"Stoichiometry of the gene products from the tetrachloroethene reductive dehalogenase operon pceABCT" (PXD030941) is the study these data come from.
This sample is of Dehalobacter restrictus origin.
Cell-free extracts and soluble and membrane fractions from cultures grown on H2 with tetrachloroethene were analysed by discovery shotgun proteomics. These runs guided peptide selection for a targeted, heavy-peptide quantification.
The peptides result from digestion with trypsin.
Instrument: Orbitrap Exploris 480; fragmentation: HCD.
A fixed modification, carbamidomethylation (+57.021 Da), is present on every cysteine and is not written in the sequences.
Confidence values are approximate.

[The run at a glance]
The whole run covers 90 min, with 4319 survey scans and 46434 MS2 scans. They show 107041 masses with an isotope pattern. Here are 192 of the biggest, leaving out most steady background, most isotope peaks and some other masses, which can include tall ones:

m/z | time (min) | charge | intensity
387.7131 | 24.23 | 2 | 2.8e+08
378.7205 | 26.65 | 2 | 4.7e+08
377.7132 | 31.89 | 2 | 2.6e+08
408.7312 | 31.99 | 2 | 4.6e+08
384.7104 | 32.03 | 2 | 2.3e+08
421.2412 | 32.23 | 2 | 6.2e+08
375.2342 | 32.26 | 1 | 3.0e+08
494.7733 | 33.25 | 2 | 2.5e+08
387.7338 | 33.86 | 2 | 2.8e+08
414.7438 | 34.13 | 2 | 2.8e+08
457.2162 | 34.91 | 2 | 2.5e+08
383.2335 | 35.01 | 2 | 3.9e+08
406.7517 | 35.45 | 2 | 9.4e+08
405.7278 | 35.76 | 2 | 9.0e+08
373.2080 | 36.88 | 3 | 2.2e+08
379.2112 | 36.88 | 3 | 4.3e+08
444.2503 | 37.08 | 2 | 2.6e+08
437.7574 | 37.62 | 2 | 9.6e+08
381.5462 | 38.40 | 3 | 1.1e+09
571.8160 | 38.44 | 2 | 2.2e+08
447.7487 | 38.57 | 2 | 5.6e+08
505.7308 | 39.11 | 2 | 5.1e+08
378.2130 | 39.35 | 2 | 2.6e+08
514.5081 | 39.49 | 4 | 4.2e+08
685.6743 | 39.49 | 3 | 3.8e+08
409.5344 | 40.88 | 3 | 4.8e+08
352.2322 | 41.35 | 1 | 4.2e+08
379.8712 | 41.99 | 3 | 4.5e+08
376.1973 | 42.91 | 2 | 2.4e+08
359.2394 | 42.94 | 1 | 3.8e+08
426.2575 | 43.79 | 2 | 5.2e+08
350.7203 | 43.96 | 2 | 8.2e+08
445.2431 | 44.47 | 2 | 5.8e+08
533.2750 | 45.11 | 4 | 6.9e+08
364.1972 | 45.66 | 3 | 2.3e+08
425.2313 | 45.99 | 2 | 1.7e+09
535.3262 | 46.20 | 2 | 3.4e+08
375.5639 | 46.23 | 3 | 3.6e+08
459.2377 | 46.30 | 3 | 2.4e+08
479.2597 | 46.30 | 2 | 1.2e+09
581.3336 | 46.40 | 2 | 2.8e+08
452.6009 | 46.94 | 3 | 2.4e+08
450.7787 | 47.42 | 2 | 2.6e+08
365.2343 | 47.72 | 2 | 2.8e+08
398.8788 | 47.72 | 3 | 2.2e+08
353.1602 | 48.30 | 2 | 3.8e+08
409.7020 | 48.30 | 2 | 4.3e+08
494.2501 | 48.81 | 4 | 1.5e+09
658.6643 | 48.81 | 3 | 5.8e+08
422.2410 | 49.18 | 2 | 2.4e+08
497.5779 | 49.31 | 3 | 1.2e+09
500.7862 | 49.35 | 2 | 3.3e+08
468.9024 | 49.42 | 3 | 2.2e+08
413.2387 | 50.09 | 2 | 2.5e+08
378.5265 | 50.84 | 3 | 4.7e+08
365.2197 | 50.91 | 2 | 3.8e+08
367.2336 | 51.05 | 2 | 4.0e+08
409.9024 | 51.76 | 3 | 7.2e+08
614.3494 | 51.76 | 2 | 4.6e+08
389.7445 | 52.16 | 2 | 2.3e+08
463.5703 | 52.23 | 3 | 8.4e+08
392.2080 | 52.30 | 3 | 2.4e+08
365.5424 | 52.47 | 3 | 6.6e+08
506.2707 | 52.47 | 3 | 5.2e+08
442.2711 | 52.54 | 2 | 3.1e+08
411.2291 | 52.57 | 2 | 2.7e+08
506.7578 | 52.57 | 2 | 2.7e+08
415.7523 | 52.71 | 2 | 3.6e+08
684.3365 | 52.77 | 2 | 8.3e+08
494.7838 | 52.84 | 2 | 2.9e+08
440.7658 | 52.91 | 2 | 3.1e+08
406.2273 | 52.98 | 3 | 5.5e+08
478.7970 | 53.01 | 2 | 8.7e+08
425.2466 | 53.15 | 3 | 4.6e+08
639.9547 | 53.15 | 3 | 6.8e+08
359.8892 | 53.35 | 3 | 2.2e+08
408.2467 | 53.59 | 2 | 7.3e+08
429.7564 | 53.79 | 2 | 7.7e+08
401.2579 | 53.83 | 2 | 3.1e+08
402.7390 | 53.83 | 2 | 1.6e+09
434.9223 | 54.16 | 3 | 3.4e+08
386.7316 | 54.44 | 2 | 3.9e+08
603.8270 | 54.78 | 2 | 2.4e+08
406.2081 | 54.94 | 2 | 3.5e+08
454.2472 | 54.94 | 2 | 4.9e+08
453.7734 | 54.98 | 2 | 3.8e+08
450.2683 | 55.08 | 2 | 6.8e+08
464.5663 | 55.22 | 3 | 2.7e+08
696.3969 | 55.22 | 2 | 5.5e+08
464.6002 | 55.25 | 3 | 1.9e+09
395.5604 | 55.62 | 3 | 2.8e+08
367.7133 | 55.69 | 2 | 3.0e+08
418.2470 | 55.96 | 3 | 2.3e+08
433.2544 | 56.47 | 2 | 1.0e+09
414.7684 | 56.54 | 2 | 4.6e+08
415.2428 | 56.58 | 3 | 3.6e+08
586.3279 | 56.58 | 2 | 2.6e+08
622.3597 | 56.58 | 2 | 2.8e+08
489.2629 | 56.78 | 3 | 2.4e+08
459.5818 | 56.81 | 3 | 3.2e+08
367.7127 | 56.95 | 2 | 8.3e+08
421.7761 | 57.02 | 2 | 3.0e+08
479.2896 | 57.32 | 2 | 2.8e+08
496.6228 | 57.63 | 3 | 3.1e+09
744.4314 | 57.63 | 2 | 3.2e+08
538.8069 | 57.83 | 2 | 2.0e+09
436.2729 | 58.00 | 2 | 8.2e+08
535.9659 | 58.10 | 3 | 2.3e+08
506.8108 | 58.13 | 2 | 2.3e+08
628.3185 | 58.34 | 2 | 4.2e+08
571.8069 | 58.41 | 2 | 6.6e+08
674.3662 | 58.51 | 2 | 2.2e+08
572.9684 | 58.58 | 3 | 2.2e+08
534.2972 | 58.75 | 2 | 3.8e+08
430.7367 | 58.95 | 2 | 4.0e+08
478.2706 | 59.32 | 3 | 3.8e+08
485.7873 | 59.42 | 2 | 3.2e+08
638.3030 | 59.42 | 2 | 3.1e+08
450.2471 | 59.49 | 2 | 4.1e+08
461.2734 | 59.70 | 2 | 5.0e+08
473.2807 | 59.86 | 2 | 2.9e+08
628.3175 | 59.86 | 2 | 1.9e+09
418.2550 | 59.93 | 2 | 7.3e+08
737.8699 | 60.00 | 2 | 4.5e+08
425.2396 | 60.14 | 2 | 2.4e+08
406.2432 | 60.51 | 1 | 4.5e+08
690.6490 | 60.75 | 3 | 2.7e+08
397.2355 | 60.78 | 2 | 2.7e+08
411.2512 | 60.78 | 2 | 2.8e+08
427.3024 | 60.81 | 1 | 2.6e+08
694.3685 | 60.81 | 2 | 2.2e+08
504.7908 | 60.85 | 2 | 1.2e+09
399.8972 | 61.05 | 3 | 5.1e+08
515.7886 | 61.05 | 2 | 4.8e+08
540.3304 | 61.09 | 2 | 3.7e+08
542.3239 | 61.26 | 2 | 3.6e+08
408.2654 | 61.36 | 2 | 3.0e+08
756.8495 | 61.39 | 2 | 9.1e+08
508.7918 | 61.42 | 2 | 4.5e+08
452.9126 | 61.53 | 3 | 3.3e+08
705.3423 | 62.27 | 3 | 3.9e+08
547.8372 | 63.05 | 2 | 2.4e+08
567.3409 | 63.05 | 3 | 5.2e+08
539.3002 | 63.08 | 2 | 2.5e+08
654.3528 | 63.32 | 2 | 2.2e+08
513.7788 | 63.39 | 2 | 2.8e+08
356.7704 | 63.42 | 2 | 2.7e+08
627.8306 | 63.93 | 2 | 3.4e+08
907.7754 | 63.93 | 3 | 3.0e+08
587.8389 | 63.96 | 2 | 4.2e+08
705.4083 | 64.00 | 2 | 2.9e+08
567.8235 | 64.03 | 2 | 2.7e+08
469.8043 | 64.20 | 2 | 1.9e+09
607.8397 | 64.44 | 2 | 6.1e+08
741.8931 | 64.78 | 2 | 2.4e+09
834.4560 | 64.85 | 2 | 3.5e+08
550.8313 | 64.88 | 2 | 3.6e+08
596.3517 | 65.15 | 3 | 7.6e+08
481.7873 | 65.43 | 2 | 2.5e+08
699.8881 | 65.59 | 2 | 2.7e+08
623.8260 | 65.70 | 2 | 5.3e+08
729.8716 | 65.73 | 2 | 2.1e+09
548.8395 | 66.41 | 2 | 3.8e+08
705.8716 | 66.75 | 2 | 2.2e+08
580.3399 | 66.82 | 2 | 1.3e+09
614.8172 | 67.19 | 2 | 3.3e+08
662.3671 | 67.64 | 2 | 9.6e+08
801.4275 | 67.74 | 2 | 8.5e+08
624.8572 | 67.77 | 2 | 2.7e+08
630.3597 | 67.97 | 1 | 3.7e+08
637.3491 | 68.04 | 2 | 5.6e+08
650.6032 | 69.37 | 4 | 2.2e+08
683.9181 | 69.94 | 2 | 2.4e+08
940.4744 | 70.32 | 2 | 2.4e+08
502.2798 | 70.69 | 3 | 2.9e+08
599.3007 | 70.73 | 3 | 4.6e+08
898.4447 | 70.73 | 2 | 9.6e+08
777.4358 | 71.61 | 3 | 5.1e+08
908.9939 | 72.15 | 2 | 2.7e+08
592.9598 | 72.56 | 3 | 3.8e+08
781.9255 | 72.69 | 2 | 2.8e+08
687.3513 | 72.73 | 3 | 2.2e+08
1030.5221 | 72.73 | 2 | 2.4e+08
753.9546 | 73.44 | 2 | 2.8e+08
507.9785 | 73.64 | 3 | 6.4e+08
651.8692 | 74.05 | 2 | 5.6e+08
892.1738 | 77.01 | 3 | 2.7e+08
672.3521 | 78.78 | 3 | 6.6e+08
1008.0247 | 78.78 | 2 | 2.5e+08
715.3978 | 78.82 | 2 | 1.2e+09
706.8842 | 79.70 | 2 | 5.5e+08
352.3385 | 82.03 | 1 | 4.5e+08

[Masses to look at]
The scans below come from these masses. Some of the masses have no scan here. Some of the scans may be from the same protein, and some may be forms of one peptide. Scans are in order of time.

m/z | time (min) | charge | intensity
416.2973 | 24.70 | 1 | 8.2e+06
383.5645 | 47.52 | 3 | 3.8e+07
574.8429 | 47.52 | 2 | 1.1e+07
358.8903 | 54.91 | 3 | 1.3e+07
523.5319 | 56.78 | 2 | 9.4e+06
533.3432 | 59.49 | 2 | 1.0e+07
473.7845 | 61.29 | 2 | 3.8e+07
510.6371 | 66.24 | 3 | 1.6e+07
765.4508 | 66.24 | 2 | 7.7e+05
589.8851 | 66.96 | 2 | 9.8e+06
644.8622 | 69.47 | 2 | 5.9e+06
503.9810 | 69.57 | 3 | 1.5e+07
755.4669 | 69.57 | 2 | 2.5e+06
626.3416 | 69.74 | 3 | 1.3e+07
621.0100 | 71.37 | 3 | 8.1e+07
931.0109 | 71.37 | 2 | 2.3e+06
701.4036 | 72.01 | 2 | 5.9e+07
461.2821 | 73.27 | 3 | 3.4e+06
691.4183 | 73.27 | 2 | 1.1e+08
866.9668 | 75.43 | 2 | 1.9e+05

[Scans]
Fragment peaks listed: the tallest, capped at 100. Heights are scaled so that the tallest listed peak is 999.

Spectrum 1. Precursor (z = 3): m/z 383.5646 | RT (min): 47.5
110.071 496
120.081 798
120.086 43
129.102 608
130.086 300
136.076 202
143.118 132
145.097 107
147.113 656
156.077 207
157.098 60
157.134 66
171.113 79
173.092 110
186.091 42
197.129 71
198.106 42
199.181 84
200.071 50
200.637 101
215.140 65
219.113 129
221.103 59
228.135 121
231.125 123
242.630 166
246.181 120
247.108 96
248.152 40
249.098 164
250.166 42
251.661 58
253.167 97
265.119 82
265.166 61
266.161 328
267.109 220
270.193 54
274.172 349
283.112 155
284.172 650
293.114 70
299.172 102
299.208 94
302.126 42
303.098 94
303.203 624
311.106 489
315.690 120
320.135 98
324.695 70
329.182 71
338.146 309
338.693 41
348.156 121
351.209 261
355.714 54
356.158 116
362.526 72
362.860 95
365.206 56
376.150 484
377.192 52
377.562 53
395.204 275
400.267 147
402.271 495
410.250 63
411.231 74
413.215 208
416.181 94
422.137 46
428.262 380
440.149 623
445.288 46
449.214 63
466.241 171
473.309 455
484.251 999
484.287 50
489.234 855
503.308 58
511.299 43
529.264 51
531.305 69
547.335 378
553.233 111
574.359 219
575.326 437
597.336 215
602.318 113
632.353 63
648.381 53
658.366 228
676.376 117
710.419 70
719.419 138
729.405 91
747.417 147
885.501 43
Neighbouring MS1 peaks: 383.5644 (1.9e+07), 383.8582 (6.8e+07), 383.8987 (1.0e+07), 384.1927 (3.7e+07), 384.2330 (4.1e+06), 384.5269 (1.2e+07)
Top candidate: LRGTFTAVGVK
Probability: 99%
Alternative assignments: -
Source protein: Chaperonin GroEL (groL, A0A857DKG4)
Peak identities: 120.081: imm F | 129.102: y1-H2O | 130.086: y1-NH3 | 147.113: y1 | 228.135: internal-AVG | 246.181: y2 | 253.167: b2-NH3 | 270.193: b2 | 303.203: y3 | 329.182: internal-TAVG | 338.693: b6++ | 365.206: b7-H2O++ | 377.562: p-H2O+++ | 400.267: a4 | 402.271: y4 | 410.250: b4-H2O | 411.231: b4-NH3 | 428.262: b4 | 473.309: y5 | 547.335: a5 | 574.359: y6 | 575.326: b5 | 648.381: a6 | 658.366: b6-H2O | 676.376: b6 | 719.419: a7 | 729.405: b7-H2O | 747.417: b7 | 885.501: b9-H2O

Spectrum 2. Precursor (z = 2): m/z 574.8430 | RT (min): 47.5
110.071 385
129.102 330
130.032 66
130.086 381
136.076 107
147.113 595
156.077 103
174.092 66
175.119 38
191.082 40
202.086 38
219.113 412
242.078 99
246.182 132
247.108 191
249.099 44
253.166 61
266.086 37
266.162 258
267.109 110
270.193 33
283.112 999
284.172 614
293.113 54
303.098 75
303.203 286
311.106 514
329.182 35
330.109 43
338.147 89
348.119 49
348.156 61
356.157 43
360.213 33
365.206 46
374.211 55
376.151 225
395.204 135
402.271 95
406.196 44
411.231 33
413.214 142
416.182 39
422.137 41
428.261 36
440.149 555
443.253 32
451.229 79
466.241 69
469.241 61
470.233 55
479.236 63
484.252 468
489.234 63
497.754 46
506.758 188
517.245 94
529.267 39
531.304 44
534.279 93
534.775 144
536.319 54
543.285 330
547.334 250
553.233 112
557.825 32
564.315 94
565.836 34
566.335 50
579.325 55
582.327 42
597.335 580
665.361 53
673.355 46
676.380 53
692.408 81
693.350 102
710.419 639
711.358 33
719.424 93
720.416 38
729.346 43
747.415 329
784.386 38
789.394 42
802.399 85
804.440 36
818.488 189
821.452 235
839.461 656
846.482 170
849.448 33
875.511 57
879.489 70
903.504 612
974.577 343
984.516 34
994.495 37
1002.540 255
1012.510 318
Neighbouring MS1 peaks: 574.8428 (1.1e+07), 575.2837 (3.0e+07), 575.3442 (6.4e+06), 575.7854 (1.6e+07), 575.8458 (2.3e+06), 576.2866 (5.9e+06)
Same neutral mass as scan 1, in a different charge state and at about the same time. The peaks in common include that scan's b2, b4, b6, b7, y1, y2, y3 and y4.
Top candidate: LRGTFTAVGVK
Probability: 99%
Alternative assignments: -
Source protein: Chaperonin GroEL (groL, A0A857DKG4)
Peak identities: 129.102: y1-H2O | 130.086: y1-NH3 | 147.113: y1 | 246.182: y2 | 253.166: b2-NH3 | 270.193: b2 | 303.203: y3 | 365.206: b7-H2O++ | 374.211: b7++ | 402.271: y4 | 411.231: b4-NH3 | 428.261: b4 | 443.253: b9-H2O++ | 565.836: p-H2O++ | 566.335: p-NH3++ | 676.380: b6 | 719.424: a7 | 747.415: b7 | 818.488: a8 | 846.482: b8 | 875.511: a9 | 879.489: y9 | 903.504: b9

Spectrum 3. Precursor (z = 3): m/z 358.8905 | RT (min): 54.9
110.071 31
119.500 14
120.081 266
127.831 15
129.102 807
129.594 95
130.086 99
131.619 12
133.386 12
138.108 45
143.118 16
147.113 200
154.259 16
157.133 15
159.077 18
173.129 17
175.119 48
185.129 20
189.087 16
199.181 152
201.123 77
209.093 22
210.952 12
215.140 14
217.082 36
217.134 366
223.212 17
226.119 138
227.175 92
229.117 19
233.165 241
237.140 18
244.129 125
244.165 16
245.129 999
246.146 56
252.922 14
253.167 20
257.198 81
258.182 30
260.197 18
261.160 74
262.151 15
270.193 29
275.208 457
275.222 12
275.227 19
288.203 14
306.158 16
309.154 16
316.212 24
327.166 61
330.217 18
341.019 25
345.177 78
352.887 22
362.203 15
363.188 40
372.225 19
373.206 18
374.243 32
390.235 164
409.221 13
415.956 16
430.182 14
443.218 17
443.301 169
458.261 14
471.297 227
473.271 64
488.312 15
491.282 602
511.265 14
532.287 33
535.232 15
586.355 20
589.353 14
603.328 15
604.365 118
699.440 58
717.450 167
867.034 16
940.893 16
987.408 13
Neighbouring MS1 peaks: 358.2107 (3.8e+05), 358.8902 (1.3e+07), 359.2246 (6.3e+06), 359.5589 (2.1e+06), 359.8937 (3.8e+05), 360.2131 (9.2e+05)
Top candidate: PFILITDKK
Probability: 99%
Alternative assignments: -
Source protein: Chaperonin GroEL (groL, A0A857DKG4)
Peak identities: 120.081: imm F | 129.102: y1-H2O | 129.594: y2-NH3++ | 130.086: y1-NH3 | 138.108: y2++ | 147.113: y1 | 189.087: internal-TD-CO | 199.181: internal-IL-CO | 215.140: internal-IT | 217.082: internal-TD | 217.134: a2 | 227.175: internal-IL | 233.165: internal-FI-CO | 237.140: y4-H2O++ | 244.129: internal-DK | 245.129: b2 | 246.146: y4++ | 257.198: y2-H2O | 258.182: y2-NH3 | 261.160: internal-FI | 275.208: y2 | 327.166: internal-TDK-H2O | 330.217: a3 | 345.177: internal-TDK | 352.887: p-H2O+++ | 372.225: y3-H2O | 373.206: y3-NH3 | 374.243: internal-FIL | 390.235: y3 | 443.301: a4 | 458.261: internal-ITDK | 471.297: b4 | 473.271: y4-H2O | 491.282: y4 | 586.355: y5-H2O | 604.365: y5 | 699.440: y6-H2O | 717.450: y6

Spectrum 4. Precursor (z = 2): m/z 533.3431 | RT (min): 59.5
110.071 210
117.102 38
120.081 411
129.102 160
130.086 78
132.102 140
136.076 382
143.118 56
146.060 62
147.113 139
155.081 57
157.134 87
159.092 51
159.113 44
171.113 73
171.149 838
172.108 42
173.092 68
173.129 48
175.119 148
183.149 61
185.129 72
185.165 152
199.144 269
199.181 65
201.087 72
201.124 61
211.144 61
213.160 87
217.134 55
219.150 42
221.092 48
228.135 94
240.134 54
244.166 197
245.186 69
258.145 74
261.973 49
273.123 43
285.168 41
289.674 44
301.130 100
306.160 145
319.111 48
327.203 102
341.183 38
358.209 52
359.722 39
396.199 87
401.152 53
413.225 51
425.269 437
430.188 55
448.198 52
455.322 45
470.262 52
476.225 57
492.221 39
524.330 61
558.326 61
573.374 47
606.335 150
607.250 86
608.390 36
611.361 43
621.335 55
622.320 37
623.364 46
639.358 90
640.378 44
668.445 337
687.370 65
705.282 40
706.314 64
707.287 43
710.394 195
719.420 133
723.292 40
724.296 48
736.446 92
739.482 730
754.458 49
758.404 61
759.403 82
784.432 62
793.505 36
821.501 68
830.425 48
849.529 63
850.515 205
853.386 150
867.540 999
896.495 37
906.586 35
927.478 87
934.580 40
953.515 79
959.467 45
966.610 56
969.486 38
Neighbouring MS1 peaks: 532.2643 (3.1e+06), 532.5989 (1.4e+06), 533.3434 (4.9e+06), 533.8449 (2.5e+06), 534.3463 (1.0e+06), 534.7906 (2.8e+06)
Top candidate: VVQAGRPLLI
Probability: 99%
Alternative assignments: -
Source protein: Chaperonin GroEL (groL, A0A857DKG4)
Peak identities: 132.102: y1 | 171.149: a2 | 199.144: b2 | 245.186: y2 | 285.168: internal-AGR | 327.203: b3 | 413.225: internal-QAGR | 455.322: y4 | 611.361: b6 | 668.445: y6 | 739.482: y7 | 793.505: a8 | 821.501: b8 | 850.515: y8-NH3 | 867.540: y8 | 906.586: a9 | 934.580: b9 | 966.610: y9

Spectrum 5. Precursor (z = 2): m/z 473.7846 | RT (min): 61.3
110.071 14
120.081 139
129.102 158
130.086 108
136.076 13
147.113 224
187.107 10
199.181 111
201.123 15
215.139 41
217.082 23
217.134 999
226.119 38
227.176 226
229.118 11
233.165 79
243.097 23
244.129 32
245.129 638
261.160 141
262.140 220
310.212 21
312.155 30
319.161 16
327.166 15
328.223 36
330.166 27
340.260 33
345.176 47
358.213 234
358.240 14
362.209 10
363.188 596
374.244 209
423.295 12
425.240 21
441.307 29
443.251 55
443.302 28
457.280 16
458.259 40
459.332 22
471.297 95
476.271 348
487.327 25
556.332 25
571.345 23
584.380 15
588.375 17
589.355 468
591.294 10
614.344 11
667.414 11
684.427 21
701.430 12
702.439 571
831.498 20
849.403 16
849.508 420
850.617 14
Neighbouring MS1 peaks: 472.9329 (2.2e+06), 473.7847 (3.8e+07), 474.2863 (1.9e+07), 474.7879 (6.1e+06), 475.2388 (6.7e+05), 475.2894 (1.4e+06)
Relative to scan 3, the neutral mass is about 128.10 Da lighter. Recurring here: that scan's b2, b4 and y1. Shifted by that mass: that scan's y3 to 262.140 (y2 here), y4 to 363.188 (y3 here), y5 to 476.271 (y4 here), y6 to 589.355 (y5 here).
Top candidate: PFILITDK
Probability: 99%
Alternative assignments: -
Source protein: Chaperonin GroEL (groL, A0A857DKG4)
Peak identities: 120.081: imm F | 129.102: y1-H2O | 130.086: y1-NH3 | 147.113: y1 | 199.181: internal-IL-CO | 215.139: internal-IT | 217.082: internal-TD | 217.134: a2 | 227.176: internal-IL | 233.165: internal-FI-CO | 244.129: y2-H2O | 245.129: b2 | 261.160: internal-FI | 262.140: y2 | 310.212: internal-LIT-H2O | 312.155: internal-ITD-H2O | 328.223: internal-LIT | 330.166: internal-ITD | 340.260: internal-ILI | 345.176: y3-H2O | 358.213: b3 | 363.188: y3 | 374.244: internal-FIL | 441.307: internal-ILIT | 443.251: internal-LITD | 443.302: a4 | 458.259: y4-H2O | 471.297: b4 | 476.271: y4 | 487.327: internal-FILI | 571.345: y5-H2O | 584.380: b5 | 589.355: y5 | 667.414: b6-H2O | 684.427: y6-H2O | 702.439: y6 | 831.498: y7-H2O | 849.508: y7

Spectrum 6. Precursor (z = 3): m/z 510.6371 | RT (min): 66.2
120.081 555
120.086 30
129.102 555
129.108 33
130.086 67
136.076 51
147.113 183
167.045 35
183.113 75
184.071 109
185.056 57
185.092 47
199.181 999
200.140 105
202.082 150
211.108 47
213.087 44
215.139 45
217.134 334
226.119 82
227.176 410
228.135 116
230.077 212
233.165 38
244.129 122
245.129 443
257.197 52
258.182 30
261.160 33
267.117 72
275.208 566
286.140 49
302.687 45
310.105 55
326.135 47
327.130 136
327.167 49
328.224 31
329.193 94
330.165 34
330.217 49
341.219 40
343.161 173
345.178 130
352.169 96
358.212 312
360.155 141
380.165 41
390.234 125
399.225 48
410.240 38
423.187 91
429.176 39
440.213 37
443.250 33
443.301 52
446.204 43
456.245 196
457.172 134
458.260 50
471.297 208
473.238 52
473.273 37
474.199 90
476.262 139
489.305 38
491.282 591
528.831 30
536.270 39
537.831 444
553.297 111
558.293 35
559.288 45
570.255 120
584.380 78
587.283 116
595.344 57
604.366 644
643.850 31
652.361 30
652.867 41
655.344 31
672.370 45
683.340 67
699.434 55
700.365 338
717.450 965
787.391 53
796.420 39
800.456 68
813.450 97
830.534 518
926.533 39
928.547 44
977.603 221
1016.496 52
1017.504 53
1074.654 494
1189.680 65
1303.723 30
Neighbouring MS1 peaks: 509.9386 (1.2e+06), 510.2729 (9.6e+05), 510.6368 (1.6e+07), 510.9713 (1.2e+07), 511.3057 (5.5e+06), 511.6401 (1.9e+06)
Against scan 3, this peptide measures about 455.24 Da heavier. The peaks in common include scan 3's y1, y2, y3, y4, y5 and y6. Moved by the same mass: that scan's b2 to 700.365 (b6 here), b4 to 926.533 (b8 here).
Top candidate: ILNDPFILITDKK
Probability: 99%
Alternative assignments: -
Source protein: Chaperonin GroEL (groL, A0A857DKG4)
Peak identities: 120.081: imm F | 129.102: y1-H2O | 130.086: y1-NH3 | 147.113: y1 | 185.092: internal-DP-CO | 199.181: a2 | 200.140: internal-LN-CO | 202.082: internal-ND-CO | 213.087: internal-DP | 215.139: internal-IT | 217.134: internal-PF-CO | 227.176: b2 | 228.135: internal-LN | 230.077: internal-ND | 233.165: internal-FI-CO | 244.129: internal-DK | 245.129: internal-PF | 257.197: y2-H2O | 258.182: y2-NH3 | 261.160: internal-FI | 275.208: y2 | 302.687: y5++ | 327.130: internal-NDP | 327.167: internal-TDK-H2O | 328.224: internal-LIT | 330.165: internal-ITD | 341.219: b3 | 343.161: internal-LND | 345.178: internal-TDK | 358.212: internal-PFI | 360.155: internal-DPF | 390.234: y3 | 440.213: internal-LNDP | 443.250: internal-LITD | 456.245: b4 | 458.260: internal-ITDK | 471.297: internal-PFIL | 473.238: internal-DPFI | 473.273: y4-H2O | 474.199: internal-NDPF | 489.305: y8++ | 491.282: y4 | 528.831: y9-H2O++ | 536.270: b5-NH3 | 537.831: y9++ | 553.297: b5 | 584.380: internal-PFILI | 595.344: y10++ | 604.366: y5 | 643.850: y11-NH3++ | 652.361: y11++ | 652.867: y11++ M+1 | 672.370: a6 | 683.340: b6-NH3 | 699.434: y6-H2O | 700.365: b6 | 717.450: y6 | 796.420: b7-NH3 | 813.450: b7 | 830.534: y7 | 926.533: b8 | 977.603: y8 | 1074.654: y9 | 1189.680: y10 | 1303.723: y11

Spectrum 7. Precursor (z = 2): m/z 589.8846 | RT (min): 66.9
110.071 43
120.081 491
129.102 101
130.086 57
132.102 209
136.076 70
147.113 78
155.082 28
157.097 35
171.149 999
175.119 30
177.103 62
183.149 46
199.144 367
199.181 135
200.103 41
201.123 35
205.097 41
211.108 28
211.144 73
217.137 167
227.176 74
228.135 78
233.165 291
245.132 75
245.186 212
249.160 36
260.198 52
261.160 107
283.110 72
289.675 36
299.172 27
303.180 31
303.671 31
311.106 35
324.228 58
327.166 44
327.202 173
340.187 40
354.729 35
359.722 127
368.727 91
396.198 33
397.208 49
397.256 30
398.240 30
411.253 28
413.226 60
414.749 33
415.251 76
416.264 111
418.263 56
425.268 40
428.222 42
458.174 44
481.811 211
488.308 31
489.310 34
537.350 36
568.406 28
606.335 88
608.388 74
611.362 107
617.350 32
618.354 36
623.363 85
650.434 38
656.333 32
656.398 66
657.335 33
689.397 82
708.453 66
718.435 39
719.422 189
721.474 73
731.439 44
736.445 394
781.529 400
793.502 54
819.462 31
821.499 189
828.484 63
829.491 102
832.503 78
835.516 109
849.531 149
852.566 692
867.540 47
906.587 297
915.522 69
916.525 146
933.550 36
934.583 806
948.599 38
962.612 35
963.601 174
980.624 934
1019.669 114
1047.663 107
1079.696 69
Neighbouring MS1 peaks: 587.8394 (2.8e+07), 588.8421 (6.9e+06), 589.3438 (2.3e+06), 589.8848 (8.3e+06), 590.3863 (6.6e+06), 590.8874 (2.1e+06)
Compared with scan 4, this peptide measures about 113.08 Da heavier. The peaks in common include that scan's b2, b3, b6, b8, b9, y1 and y2. Shifted by that mass: that scan's y4 to 568.406 (y5 here), y6 to 781.529 (y7 here), y7 to 852.566 (y8 here), y8 to 980.624 (y9 here), y9 to 1079.696 (y10 here).
Top candidate: VVQAGRPLLII
Probability: 99%
Alternative assignments: -
Source protein: Chaperonin GroEL (groL, A0A857DKG4)
Peak identities: 132.102: y1 | 171.149: a2 | 183.149: internal-PL-CO | 199.144: b2 | 200.103: internal-QA | 211.144: internal-PL | 227.176: y2-H2O | 228.135: internal-VQ | 245.186: y2 | 299.172: internal-VQA | 324.228: internal-PLL | 327.202: b3 | 398.240: b4 | 411.253: b8++ | 413.226: internal-QAGR | 568.406: y5 | 611.362: b6 | 781.529: y7 | 793.502: a8 | 821.499: b8 | 852.566: y8 | 906.587: a9 | 934.583: b9 | 963.601: y9-NH3 | 980.624: y9 | 1019.669: a10 | 1047.663: b10 | 1079.696: y10

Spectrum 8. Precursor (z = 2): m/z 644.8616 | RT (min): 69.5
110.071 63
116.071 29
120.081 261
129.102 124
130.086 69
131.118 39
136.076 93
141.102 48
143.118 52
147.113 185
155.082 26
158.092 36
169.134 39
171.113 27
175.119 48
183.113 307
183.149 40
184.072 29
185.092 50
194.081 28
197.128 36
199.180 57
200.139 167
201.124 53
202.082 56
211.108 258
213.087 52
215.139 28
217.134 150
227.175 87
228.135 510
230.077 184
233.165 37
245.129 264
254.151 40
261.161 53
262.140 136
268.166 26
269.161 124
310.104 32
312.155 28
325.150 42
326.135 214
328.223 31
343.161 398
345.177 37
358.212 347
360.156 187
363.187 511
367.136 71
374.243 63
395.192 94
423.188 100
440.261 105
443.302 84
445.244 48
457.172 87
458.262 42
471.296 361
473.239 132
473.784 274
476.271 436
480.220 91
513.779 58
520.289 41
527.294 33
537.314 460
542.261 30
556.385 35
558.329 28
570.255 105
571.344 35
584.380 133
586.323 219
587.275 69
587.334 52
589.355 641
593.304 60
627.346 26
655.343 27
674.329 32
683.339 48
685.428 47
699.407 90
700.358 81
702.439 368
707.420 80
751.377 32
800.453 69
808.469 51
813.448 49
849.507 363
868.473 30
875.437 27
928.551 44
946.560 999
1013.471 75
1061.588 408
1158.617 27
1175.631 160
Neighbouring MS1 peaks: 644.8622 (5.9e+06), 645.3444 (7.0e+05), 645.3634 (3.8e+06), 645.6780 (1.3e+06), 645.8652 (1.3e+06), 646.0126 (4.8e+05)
Relative to scan 6, this peptide measures about 241.18 Da lighter. Shared peaks include that scan's y1. Moved by the same mass: that scan's y5 to 363.187 (y3 here), y6 to 476.271 (y4 here), y7 to 589.355 (y5 here).
Top candidate: LNDPFILITDK
Probability: 99%
Alternative assignments: -
Source protein: Chaperonin GroEL (groL, A0A857DKG4)
Peak identities: 120.081: imm F | 129.102: y1-H2O | 130.086: y1-NH3 | 147.113: y1 | 185.092: internal-DP-CO | 197.128: internal-IT-H2O | 199.180: internal-IL-CO | 200.139: a2 | 202.082: internal-ND-CO | 211.108: b2-NH3 | 213.087: internal-DP | 215.139: internal-IT | 217.134: internal-PF-CO | 227.175: internal-IL | 228.135: b2 | 230.077: internal-ND | 233.165: internal-FI-CO | 245.129: internal-PF | 261.161: internal-FI | 262.140: y2 | 325.150: b3-H2O | 326.135: b3-NH3 | 328.223: internal-LIT | 343.161: b3 | 345.177: y3-H2O | 358.212: internal-PFI | 360.156: internal-DPF | 363.187: y3 | 374.243: internal-FIL | 423.188: b4-NH3 | 458.262: y4-H2O | 471.296: internal-PFIL | 473.239: internal-DPFI | 473.784: y8++ | 476.271: y4 | 570.255: b5-NH3 | 571.344: y5-H2O | 584.380: internal-PFILI | 589.355: y5 | 683.339: b6-NH3 | 685.428: internal-PFILIT | 702.439: y6 | 813.448: b7 | 849.507: y7 | 928.551: y8-H2O | 946.560: y8 | 1061.588: y9 | 1175.631: y10

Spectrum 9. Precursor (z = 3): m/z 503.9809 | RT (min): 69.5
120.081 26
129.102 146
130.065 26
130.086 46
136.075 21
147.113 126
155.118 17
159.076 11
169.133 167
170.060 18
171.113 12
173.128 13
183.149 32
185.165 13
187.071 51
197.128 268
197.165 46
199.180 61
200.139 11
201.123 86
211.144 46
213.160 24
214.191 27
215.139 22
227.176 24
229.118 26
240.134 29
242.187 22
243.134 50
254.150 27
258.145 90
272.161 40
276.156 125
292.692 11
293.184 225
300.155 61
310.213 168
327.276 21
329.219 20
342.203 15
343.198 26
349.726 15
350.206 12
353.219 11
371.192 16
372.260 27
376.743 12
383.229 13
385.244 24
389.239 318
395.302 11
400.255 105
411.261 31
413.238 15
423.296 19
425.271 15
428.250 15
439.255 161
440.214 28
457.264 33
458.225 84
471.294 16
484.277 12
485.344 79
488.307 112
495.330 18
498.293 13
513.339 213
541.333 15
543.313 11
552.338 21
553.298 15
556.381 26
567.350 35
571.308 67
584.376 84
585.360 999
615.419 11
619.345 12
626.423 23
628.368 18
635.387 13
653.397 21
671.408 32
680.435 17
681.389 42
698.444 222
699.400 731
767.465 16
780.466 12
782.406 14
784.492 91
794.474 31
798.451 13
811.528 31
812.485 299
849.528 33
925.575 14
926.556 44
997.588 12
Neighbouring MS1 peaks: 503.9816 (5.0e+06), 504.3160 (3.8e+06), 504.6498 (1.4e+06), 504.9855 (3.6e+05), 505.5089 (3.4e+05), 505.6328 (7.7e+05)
Top candidate: KISAIADILPVLEK
Probability: 99%
Alternative assignments: -
Source protein: Chaperonin GroEL (groL, A0A857DKG4)
Peak identities: 129.102: y1-H2O | 130.086: y1-NH3 | 147.113: y1 | 159.076: internal-SA | 169.133: internal-PV-CO | 173.128: internal-IS-CO | 183.149: internal-LP-CO | 185.165: internal-VL-CO | 187.071: internal-AD | 197.128: internal-PV | 199.180: internal-IL-CO | 201.123: internal-IS | 211.144: internal-LP | 213.160: internal-VL | 214.191: a2 | 215.139: internal-LE-CO | 227.176: internal-IL | 229.118: internal-DI | 242.187: b2 | 243.134: internal-LE | 254.150: internal-ISA-H2O | 258.145: y2-H2O | 272.161: internal-ISA | 276.156: y2 | 292.692: b6++ | 293.184: y5++ | 300.155: internal-IAD | 310.213: internal-LPV | 329.219: b3 | 342.203: internal-DIL | 343.198: internal-SAIA | 349.726: y6++ | 350.206: b7++ | 371.192: internal-AIAD | 372.260: a4 | 383.229: b4-NH3 | 385.244: internal-ISAI | 389.239: y3 | 400.255: b4 | 413.238: internal-IADI | 423.296: internal-ILPV | 439.255: internal-DILP | 485.344: a5 | 488.307: y4 | 495.330: b5-H2O | 513.339: b5 | 556.381: a6 | 567.350: b6-NH3 | 584.376: b6 | 585.360: y5 | 671.408: a7 | 680.435: y6-H2O | 681.389: b7-H2O | 698.444: y6 | 699.400: b7 | 784.492: a8 | 794.474: b8-H2O | 811.528: y7 | 812.485: b8 | 925.575: b9 | 926.556: y8 | 997.588: y9

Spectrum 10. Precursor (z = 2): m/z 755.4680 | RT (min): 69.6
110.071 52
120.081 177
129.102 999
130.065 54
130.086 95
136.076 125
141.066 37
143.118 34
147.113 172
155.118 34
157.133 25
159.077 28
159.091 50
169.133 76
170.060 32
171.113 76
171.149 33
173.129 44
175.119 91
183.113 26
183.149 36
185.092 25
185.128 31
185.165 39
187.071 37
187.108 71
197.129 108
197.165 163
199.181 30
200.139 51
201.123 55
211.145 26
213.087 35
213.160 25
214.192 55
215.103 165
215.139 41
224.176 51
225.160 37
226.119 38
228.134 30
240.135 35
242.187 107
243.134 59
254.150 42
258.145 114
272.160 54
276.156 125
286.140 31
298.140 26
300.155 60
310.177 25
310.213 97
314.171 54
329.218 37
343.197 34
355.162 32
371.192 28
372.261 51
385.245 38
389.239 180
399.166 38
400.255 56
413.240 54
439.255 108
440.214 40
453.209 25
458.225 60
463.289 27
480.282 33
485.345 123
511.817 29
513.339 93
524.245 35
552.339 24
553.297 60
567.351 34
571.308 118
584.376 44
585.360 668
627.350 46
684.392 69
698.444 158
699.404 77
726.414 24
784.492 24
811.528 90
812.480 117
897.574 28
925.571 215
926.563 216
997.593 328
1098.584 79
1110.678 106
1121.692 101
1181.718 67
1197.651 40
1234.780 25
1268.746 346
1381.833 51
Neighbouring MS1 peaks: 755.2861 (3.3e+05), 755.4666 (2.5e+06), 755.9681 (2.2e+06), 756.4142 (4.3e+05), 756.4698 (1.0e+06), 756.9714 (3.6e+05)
Same neutral mass as scan 9, in a different charge state and at about the same time. The peaks in common include that scan's y1, y2, y3, y5, y6, y7, y8 and y9.
Top candidate: KISAIADILPVLEK
Probability: 99%
Alternative assignments: -
Source protein: Chaperonin GroEL (groL, A0A857DKG4)
Peak identities: 129.102: y1-H2O | 130.086: y1-NH3 | 141.066: internal-SA-H2O | 147.113: y1 | 157.133: internal-AI-CO | 159.077: internal-SA | 169.133: internal-PV-CO | 173.129: internal-IS-CO | 183.113: internal-IS-H2O | 183.149: internal-LP-CO | 185.128: internal-AI | 185.165: internal-VL-CO | 187.071: internal-AD | 197.129: internal-PV | 201.123: internal-IS | 211.145: internal-LP | 213.160: internal-VL | 214.192: a2 | 215.139: internal-LE-CO | 224.176: b2-H2O | 225.160: b2-NH3 | 242.187: b2 | 243.134: internal-LE | 254.150: internal-ISA-H2O | 258.145: y2-H2O | 272.160: internal-ISA | 276.156: y2 | 300.155: internal-IAD | 310.213: internal-LPV | 329.218: b3 | 343.197: internal-SAIA | 371.192: internal-AIAD | 372.261: a4 | 385.245: internal-ISAI | 389.239: y3 | 400.255: b4 | 413.240: internal-IADI | 439.255: internal-DILP | 463.289: b9++ | 485.345: a5 | 511.817: b10++ | 513.339: b5 | 552.339: b11-H2O++ | 567.351: b6-NH3 | 584.376: b6 | 585.360: y5 | 698.444: y6 | 699.404: b7 | 784.492: a8 | 811.528: y7 | 812.480: b8 | 897.574: a9 | 925.571: b9 | 926.563: y8 | 997.593: y9 | 1110.678: y10 | 1121.692: b11 | 1181.718: y11 | 1234.780: b12 | 1268.746: y12 | 1381.833: y13

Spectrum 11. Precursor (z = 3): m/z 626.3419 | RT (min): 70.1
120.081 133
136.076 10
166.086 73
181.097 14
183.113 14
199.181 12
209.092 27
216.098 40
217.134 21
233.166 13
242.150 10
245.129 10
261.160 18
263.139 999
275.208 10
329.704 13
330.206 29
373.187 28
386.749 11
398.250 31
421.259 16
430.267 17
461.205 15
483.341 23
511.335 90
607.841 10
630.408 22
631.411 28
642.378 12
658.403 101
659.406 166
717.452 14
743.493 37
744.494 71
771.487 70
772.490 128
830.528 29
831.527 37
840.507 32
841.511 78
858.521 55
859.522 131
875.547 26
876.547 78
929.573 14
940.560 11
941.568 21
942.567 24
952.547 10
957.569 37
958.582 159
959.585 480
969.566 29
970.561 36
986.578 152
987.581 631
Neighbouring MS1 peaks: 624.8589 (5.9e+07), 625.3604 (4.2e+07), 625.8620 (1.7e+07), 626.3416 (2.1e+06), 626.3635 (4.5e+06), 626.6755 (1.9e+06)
Compared with scan 6, this peptide measures about 347.11 Da heavier. Shared peaks include that scan's y2, y6 and y7.
Top candidate: M[+15.9949]EAILNDPFILITDKK
Probability: 90%
Alternative assignments: -
Source protein: Chaperonin GroEL (groL, A0A857DKG4)
Peak identities: 120.081: imm F | 275.208: y2 | 461.205: b4 | 717.452: y6 | 830.528: y7 | 959.585: y8-H2O

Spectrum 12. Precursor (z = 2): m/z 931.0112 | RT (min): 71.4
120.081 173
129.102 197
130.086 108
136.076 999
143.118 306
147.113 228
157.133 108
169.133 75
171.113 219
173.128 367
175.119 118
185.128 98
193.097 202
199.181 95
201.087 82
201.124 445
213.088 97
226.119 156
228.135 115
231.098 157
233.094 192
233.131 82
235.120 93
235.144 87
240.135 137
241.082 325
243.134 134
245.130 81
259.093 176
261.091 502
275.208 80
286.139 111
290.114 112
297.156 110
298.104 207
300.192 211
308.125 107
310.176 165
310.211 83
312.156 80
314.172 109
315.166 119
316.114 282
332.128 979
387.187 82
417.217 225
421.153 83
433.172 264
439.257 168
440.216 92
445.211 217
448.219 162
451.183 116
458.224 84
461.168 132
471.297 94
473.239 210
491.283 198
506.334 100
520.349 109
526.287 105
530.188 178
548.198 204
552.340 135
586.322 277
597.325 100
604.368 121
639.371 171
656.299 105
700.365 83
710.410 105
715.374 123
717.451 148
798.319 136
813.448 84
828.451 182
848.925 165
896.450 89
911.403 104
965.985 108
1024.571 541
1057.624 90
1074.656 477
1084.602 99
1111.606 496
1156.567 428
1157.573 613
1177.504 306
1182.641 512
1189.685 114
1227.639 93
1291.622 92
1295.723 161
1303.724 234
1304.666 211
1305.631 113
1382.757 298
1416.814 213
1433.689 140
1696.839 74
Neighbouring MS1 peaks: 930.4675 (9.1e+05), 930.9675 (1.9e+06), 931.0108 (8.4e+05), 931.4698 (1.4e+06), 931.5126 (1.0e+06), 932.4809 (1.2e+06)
Against scan 11, this peptide measures about 16.00 Da lighter. The peaks in common include that scan's y2 and y6. Moved by the same mass: that scan's b4 to 445.211.
Top candidate: MEAILNDPFILITDKK
Probability: 99%
Alternative assignments: -
Source protein: Chaperonin GroEL (groL, A0A857DKG4)
Peak identities: 120.081: imm F | 129.102: y1-H2O | 130.086: y1-NH3 | 147.113: y1 | 233.094: a2 | 261.091: b2 | 275.208: y2 | 314.172: internal-EAI | 332.128: b3 | 417.217: a4 | 440.216: internal-LNDP | 445.211: b4 | 471.297: internal-PFIL | 491.283: y4 | 604.368: y5 | 717.451: y6 | 1057.624: y9-NH3 | 1074.656: y9 | 1189.685: y10 | 1303.724: y11 | 1416.814: y12
Likely also present: EEGYSLASPVLELYYK (2+), giving 259.093: b2 | 310.176: y2 | 316.114: b3 | 473.239: y3 | 586.322: y4 | 828.451: y6 | 1024.571: y8 | 1111.606: y9 | 1182.641: y10 | 1295.723: y11 | 1382.757: y12

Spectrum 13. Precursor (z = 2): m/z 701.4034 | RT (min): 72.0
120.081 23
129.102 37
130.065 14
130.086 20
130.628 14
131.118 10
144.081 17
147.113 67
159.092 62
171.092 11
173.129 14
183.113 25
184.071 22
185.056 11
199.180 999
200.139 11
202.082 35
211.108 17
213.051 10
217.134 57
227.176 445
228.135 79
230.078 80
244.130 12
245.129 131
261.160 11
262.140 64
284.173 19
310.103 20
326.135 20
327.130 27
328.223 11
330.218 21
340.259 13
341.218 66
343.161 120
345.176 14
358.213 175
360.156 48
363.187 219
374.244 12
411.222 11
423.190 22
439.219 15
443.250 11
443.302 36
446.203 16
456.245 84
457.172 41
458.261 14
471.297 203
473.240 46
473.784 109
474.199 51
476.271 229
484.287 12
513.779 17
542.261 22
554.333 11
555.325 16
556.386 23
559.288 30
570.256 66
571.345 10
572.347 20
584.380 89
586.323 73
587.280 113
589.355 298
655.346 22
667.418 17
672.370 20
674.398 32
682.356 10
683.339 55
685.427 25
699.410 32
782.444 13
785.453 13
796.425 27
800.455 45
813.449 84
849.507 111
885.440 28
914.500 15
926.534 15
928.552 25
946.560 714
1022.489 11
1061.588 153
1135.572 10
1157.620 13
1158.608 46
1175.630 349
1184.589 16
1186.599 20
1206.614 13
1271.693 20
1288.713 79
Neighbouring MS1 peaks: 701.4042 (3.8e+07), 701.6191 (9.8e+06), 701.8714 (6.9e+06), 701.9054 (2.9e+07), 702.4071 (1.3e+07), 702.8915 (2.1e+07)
Relative to scan 8, this peptide measures about 113.08 Da heavier. The peaks in common include scan 8's y3, y4, y5, y7, y8, y8++, y9 and y10. Moved by the same mass: that scan's b2 to 341.218 (b3 here), b3 to 456.245 (b4 here), b7 to 926.534 (b8 here).
Top candidate: ILNDPFILITDK
Probability: 99%
Alternative assignments: -
Source protein: Chaperonin GroEL (groL, A0A857DKG4)
Peak identities: 120.081: imm F | 129.102: y1-H2O | 130.086: y1-NH3 | 147.113: y1 | 199.180: a2 | 200.139: internal-LN-CO | 202.082: internal-ND-CO | 217.134: internal-PF-CO | 227.176: b2 | 228.135: internal-LN | 230.078: internal-ND | 244.130: y2-H2O | 245.129: internal-PF | 261.160: internal-FI | 262.140: y2 | 327.130: internal-NDP | 328.223: internal-LIT | 340.259: internal-ILI | 341.218: b3 | 343.161: internal-LND | 345.176: y3-H2O | 358.213: internal-PFI | 360.156: internal-DPF | 363.187: y3 | 374.244: internal-FIL | 439.219: b4-NH3 | 443.250: internal-LITD | 456.245: b4 | 458.261: y4-H2O | 471.297: internal-PFIL | 473.240: internal-DPFI | 473.784: y8++ | 474.199: internal-NDPF | 476.271: y4 | 571.345: y5-H2O | 584.380: internal-PFILI | 589.355: y5 | 682.356: b6-H2O | 683.339: b6-NH3 | 685.427: internal-PFILIT | 785.453: a7 | 796.425: b7-NH3 | 813.449: b7 | 849.507: y7 | 926.534: b8 | 928.552: y8-H2O | 946.560: y8 | 1061.588: y9 | 1157.620: y10-H2O | 1158.608: y10-NH3 | 1175.630: y10 | 1271.693: y11-NH3 | 1288.713: y11

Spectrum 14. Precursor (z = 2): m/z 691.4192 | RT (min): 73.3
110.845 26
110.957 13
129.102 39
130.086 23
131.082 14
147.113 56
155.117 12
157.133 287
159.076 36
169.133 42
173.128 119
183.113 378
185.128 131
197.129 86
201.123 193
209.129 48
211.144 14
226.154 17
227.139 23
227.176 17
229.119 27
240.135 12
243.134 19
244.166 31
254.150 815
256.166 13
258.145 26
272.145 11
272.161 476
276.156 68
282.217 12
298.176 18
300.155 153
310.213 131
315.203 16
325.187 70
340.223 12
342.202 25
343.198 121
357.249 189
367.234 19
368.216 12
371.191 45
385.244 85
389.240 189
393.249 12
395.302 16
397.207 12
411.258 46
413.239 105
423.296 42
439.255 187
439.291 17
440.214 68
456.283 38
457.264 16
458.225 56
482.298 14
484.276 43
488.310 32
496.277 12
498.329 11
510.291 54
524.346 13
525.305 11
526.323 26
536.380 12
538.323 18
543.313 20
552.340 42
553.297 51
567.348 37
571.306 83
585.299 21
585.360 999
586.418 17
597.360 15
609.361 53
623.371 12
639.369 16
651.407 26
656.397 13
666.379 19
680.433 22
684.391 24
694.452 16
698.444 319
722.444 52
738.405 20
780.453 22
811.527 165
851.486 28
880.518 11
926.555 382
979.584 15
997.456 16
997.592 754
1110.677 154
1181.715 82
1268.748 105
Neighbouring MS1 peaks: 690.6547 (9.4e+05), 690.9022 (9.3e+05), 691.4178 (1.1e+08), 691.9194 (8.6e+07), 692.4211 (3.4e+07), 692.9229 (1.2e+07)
Against scan 9, this peptide measures about 128.10 Da lighter. Recurring here: scan 9's y2, y3, y4, y5, y6, y7, y8 and y9. Shifted by that mass: that scan's b3 to 201.123 (b2 here), b4 to 272.161 (b3 here), b5 to 385.244 (b4 here), b6 to 456.283 (b5 here), b7 to 571.306 (b6 here).
Top candidate: ISAIADILPVLEK
Probability: 99%
Alternative assignments: -
Source protein: Chaperonin GroEL (groL, A0A857DKG4)
Peak identities: 129.102: y1-H2O | 130.086: y1-NH3 | 131.082: internal-SA-CO | 147.113: y1 | 157.133: internal-AI-CO | 159.076: internal-SA | 169.133: internal-PV-CO | 173.128: a2 | 183.113: b2-H2O | 185.128: internal-AI | 197.129: internal-PV | 201.123: b2 | 211.144: internal-LP | 227.176: internal-IL | 229.119: internal-DI | 243.134: internal-LE | 244.166: a3 | 254.150: b3-H2O | 256.166: internal-AIA | 258.145: y2-H2O | 272.161: b3 | 276.156: y2 | 300.155: internal-IAD | 310.213: internal-LPV | 342.202: internal-DIL | 343.198: internal-SAIA | 357.249: a4 | 367.234: b4-H2O | 371.191: internal-AIAD | 385.244: b4 | 389.240: y3 | 413.239: internal-IADI | 423.296: internal-ILPV | 439.255: internal-DILP | 456.283: b5 | 488.310: y4 | 543.313: a6 | 553.297: b6-H2O | 567.348: y5-H2O | 571.306: b6 | 585.360: y5 | 656.397: a7 | 666.379: b7-H2O | 680.433: y6-H2O | 684.391: b7 | 698.444: y6 | 811.527: y7 | 926.555: y8 | 979.584: y9-H2O | 997.592: y9 | 1110.677: y10 | 1181.715: y11 | 1268.748: y12

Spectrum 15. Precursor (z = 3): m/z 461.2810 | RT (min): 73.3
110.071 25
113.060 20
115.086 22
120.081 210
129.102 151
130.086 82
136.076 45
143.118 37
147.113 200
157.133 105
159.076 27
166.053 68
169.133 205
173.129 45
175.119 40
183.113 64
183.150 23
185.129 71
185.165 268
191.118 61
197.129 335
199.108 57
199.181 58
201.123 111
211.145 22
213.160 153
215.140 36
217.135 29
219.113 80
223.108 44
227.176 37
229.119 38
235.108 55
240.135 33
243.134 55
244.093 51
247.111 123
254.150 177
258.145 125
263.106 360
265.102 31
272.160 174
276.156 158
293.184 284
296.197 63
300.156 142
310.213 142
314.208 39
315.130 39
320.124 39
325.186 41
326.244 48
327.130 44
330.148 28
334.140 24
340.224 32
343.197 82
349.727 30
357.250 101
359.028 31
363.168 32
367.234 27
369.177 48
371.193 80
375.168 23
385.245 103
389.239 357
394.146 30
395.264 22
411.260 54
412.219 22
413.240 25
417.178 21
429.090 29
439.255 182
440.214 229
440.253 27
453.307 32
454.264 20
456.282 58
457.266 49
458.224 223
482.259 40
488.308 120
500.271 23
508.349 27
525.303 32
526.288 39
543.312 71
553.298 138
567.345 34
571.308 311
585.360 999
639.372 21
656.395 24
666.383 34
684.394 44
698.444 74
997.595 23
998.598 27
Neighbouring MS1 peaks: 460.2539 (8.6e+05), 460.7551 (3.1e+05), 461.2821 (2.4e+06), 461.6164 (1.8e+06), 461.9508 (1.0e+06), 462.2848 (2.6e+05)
Same neutral mass as scan 14, at another charge and at about the same time. The peaks in common include that scan's b7, y1, y2, y3, y4, y5, y6 and y9.
Top candidate: ISAIADILPVLEK
Probability: 99%
Alternative assignments: -
Source protein: Chaperonin GroEL (groL, A0A857DKG4)
Peak identities: 129.102: y1-H2O | 130.086: y1-NH3 | 147.113: y1 | 157.133: internal-AI-CO | 159.076: internal-SA | 169.133: internal-PV-CO | 173.129: a2 | 183.113: b2-H2O | 183.150: internal-LP-CO | 185.129: internal-AI | 185.165: internal-VL-CO | 197.129: internal-PV | 199.181: internal-IL-CO | 201.123: b2 | 211.145: internal-LP | 213.160: internal-VL | 215.140: internal-LE-CO | 227.176: internal-IL | 229.119: internal-DI | 243.134: internal-LE | 254.150: b3-H2O | 258.145: y2-H2O | 272.160: b3 | 276.156: y2 | 293.184: y5++ | 300.156: internal-IAD | 310.213: internal-LPV | 343.197: internal-SAIA | 349.727: y6++ | 357.250: a4 | 367.234: b4-H2O | 371.193: internal-AIAD | 385.245: b4 | 389.239: y3 | 413.240: internal-IADI | 439.255: internal-DILP | 456.282: b5 | 488.308: y4 | 543.312: a6 | 553.298: b6-H2O | 567.345: y5-H2O | 571.308: b6 | 585.360: y5 | 656.395: a7 | 666.383: b7-H2O | 684.394: b7 | 698.444: y6 | 997.595: y9 | 998.598: y9 M+1

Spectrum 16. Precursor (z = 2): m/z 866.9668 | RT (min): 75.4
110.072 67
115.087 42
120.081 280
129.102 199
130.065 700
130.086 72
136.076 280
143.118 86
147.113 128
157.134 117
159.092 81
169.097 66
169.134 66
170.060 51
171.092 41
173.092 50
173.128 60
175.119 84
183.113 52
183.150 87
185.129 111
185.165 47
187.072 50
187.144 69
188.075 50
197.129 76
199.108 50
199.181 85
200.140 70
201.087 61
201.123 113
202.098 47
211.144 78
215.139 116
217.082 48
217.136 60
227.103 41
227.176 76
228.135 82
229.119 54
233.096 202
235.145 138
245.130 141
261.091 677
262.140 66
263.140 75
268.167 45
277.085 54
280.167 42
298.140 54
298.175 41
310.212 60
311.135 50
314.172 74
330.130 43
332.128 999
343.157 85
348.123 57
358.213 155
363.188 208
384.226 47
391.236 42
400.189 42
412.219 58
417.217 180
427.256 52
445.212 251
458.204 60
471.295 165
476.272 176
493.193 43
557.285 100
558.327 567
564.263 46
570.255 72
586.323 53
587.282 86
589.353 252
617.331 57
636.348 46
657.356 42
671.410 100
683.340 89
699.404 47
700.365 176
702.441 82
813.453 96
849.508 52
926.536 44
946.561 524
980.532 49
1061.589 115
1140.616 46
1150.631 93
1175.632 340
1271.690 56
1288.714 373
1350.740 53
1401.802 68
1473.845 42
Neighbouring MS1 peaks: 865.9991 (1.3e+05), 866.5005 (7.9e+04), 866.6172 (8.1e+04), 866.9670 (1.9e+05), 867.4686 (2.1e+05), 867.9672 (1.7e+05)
Relative to scan 12, the neutral mass is about 128.09 Da lighter. Recurring here: that scan's b2, b3, b4 and y1. Moved by the same mass: that scan's y4 to 363.188 (y3 here), y5 to 476.272 (y4 here), y6 to 589.353 (y5 here), y9 to 946.561 (y8 here), y10 to 1061.589 (y9 here).
Top candidate: MEAILNDPFILITDK
Probability: 99%
Alternative assignments: -
Source protein: Chaperonin GroEL (groL, A0A857DKG4)
Peak identities: 120.081: imm F | 129.102: y1-H2O | 130.086: y1-NH3 | 147.113: y1 | 157.134: internal-AI-CO | 173.092: internal-EA-CO | 185.129: internal-AI | 187.144: internal-IT-CO | 197.129: internal-IT-H2O | 199.181: internal-IL-CO | 200.140: internal-LN-CO | 201.087: internal-EA | 215.139: internal-IT | 217.082: internal-TD | 227.176: internal-IL | 228.135: internal-LN | 233.096: a2 | 245.130: internal-PF | 261.091: b2 | 262.140: y2 | 314.172: internal-EAI | 332.128: b3 | 358.213: internal-PFI | 363.188: y3 | 417.217: a4 | 427.256: internal-EAIL | 445.212: b4 | 471.295: internal-PFIL | 476.272: y4 | 589.353: y5 | 636.348: y11-NH3++ | 702.441: y6 | 849.508: y7 | 946.561: y8 | 1061.589: y9 | 1175.632: y10 | 1271.690: y11-NH3 | 1288.714: y11 | 1401.802: y12

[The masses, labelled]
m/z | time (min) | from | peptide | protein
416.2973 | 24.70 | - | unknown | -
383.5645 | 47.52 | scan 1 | LRGTFTAVGVK | groL
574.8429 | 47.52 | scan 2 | LRGTFTAVGVK | groL
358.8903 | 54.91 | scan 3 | PFILITDKK | groL
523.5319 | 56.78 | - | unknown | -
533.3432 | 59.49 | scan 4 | VVQAGRPLLI | groL
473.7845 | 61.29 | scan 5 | PFILITDK | groL
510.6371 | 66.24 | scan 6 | ILNDPFILITDKK | groL
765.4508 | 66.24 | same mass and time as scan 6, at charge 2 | ILNDPFILITDKK | groL
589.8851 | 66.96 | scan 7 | VVQAGRPLLII | groL
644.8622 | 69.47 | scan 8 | LNDPFILITDK | groL
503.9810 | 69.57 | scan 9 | KISAIADILPVLEK | groL
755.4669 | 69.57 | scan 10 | KISAIADILPVLEK | groL
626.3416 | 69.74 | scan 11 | M[+15.9949]EAILNDPFILITDKK | groL
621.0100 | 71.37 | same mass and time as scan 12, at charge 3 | MEAILNDPFILITDKK | groL
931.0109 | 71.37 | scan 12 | MEAILNDPFILITDKK | groL
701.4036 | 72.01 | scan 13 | ILNDPFILITDK | groL
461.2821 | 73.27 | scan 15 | ISAIADILPVLEK | groL
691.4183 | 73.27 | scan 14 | ISAIADILPVLEK | groL
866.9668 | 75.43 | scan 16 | MEAILNDPFILITDK | groL

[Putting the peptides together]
- Scans 1, 2, 3, 4, 5, 6, 7, 8, 9, 10, 11, 12, 13, 14, 15 and 16: 12 peptides of Chaperonin GroEL (groL, A0A857DKG4). These scans cover residues 209-248 and 265-275 of its 544 residues.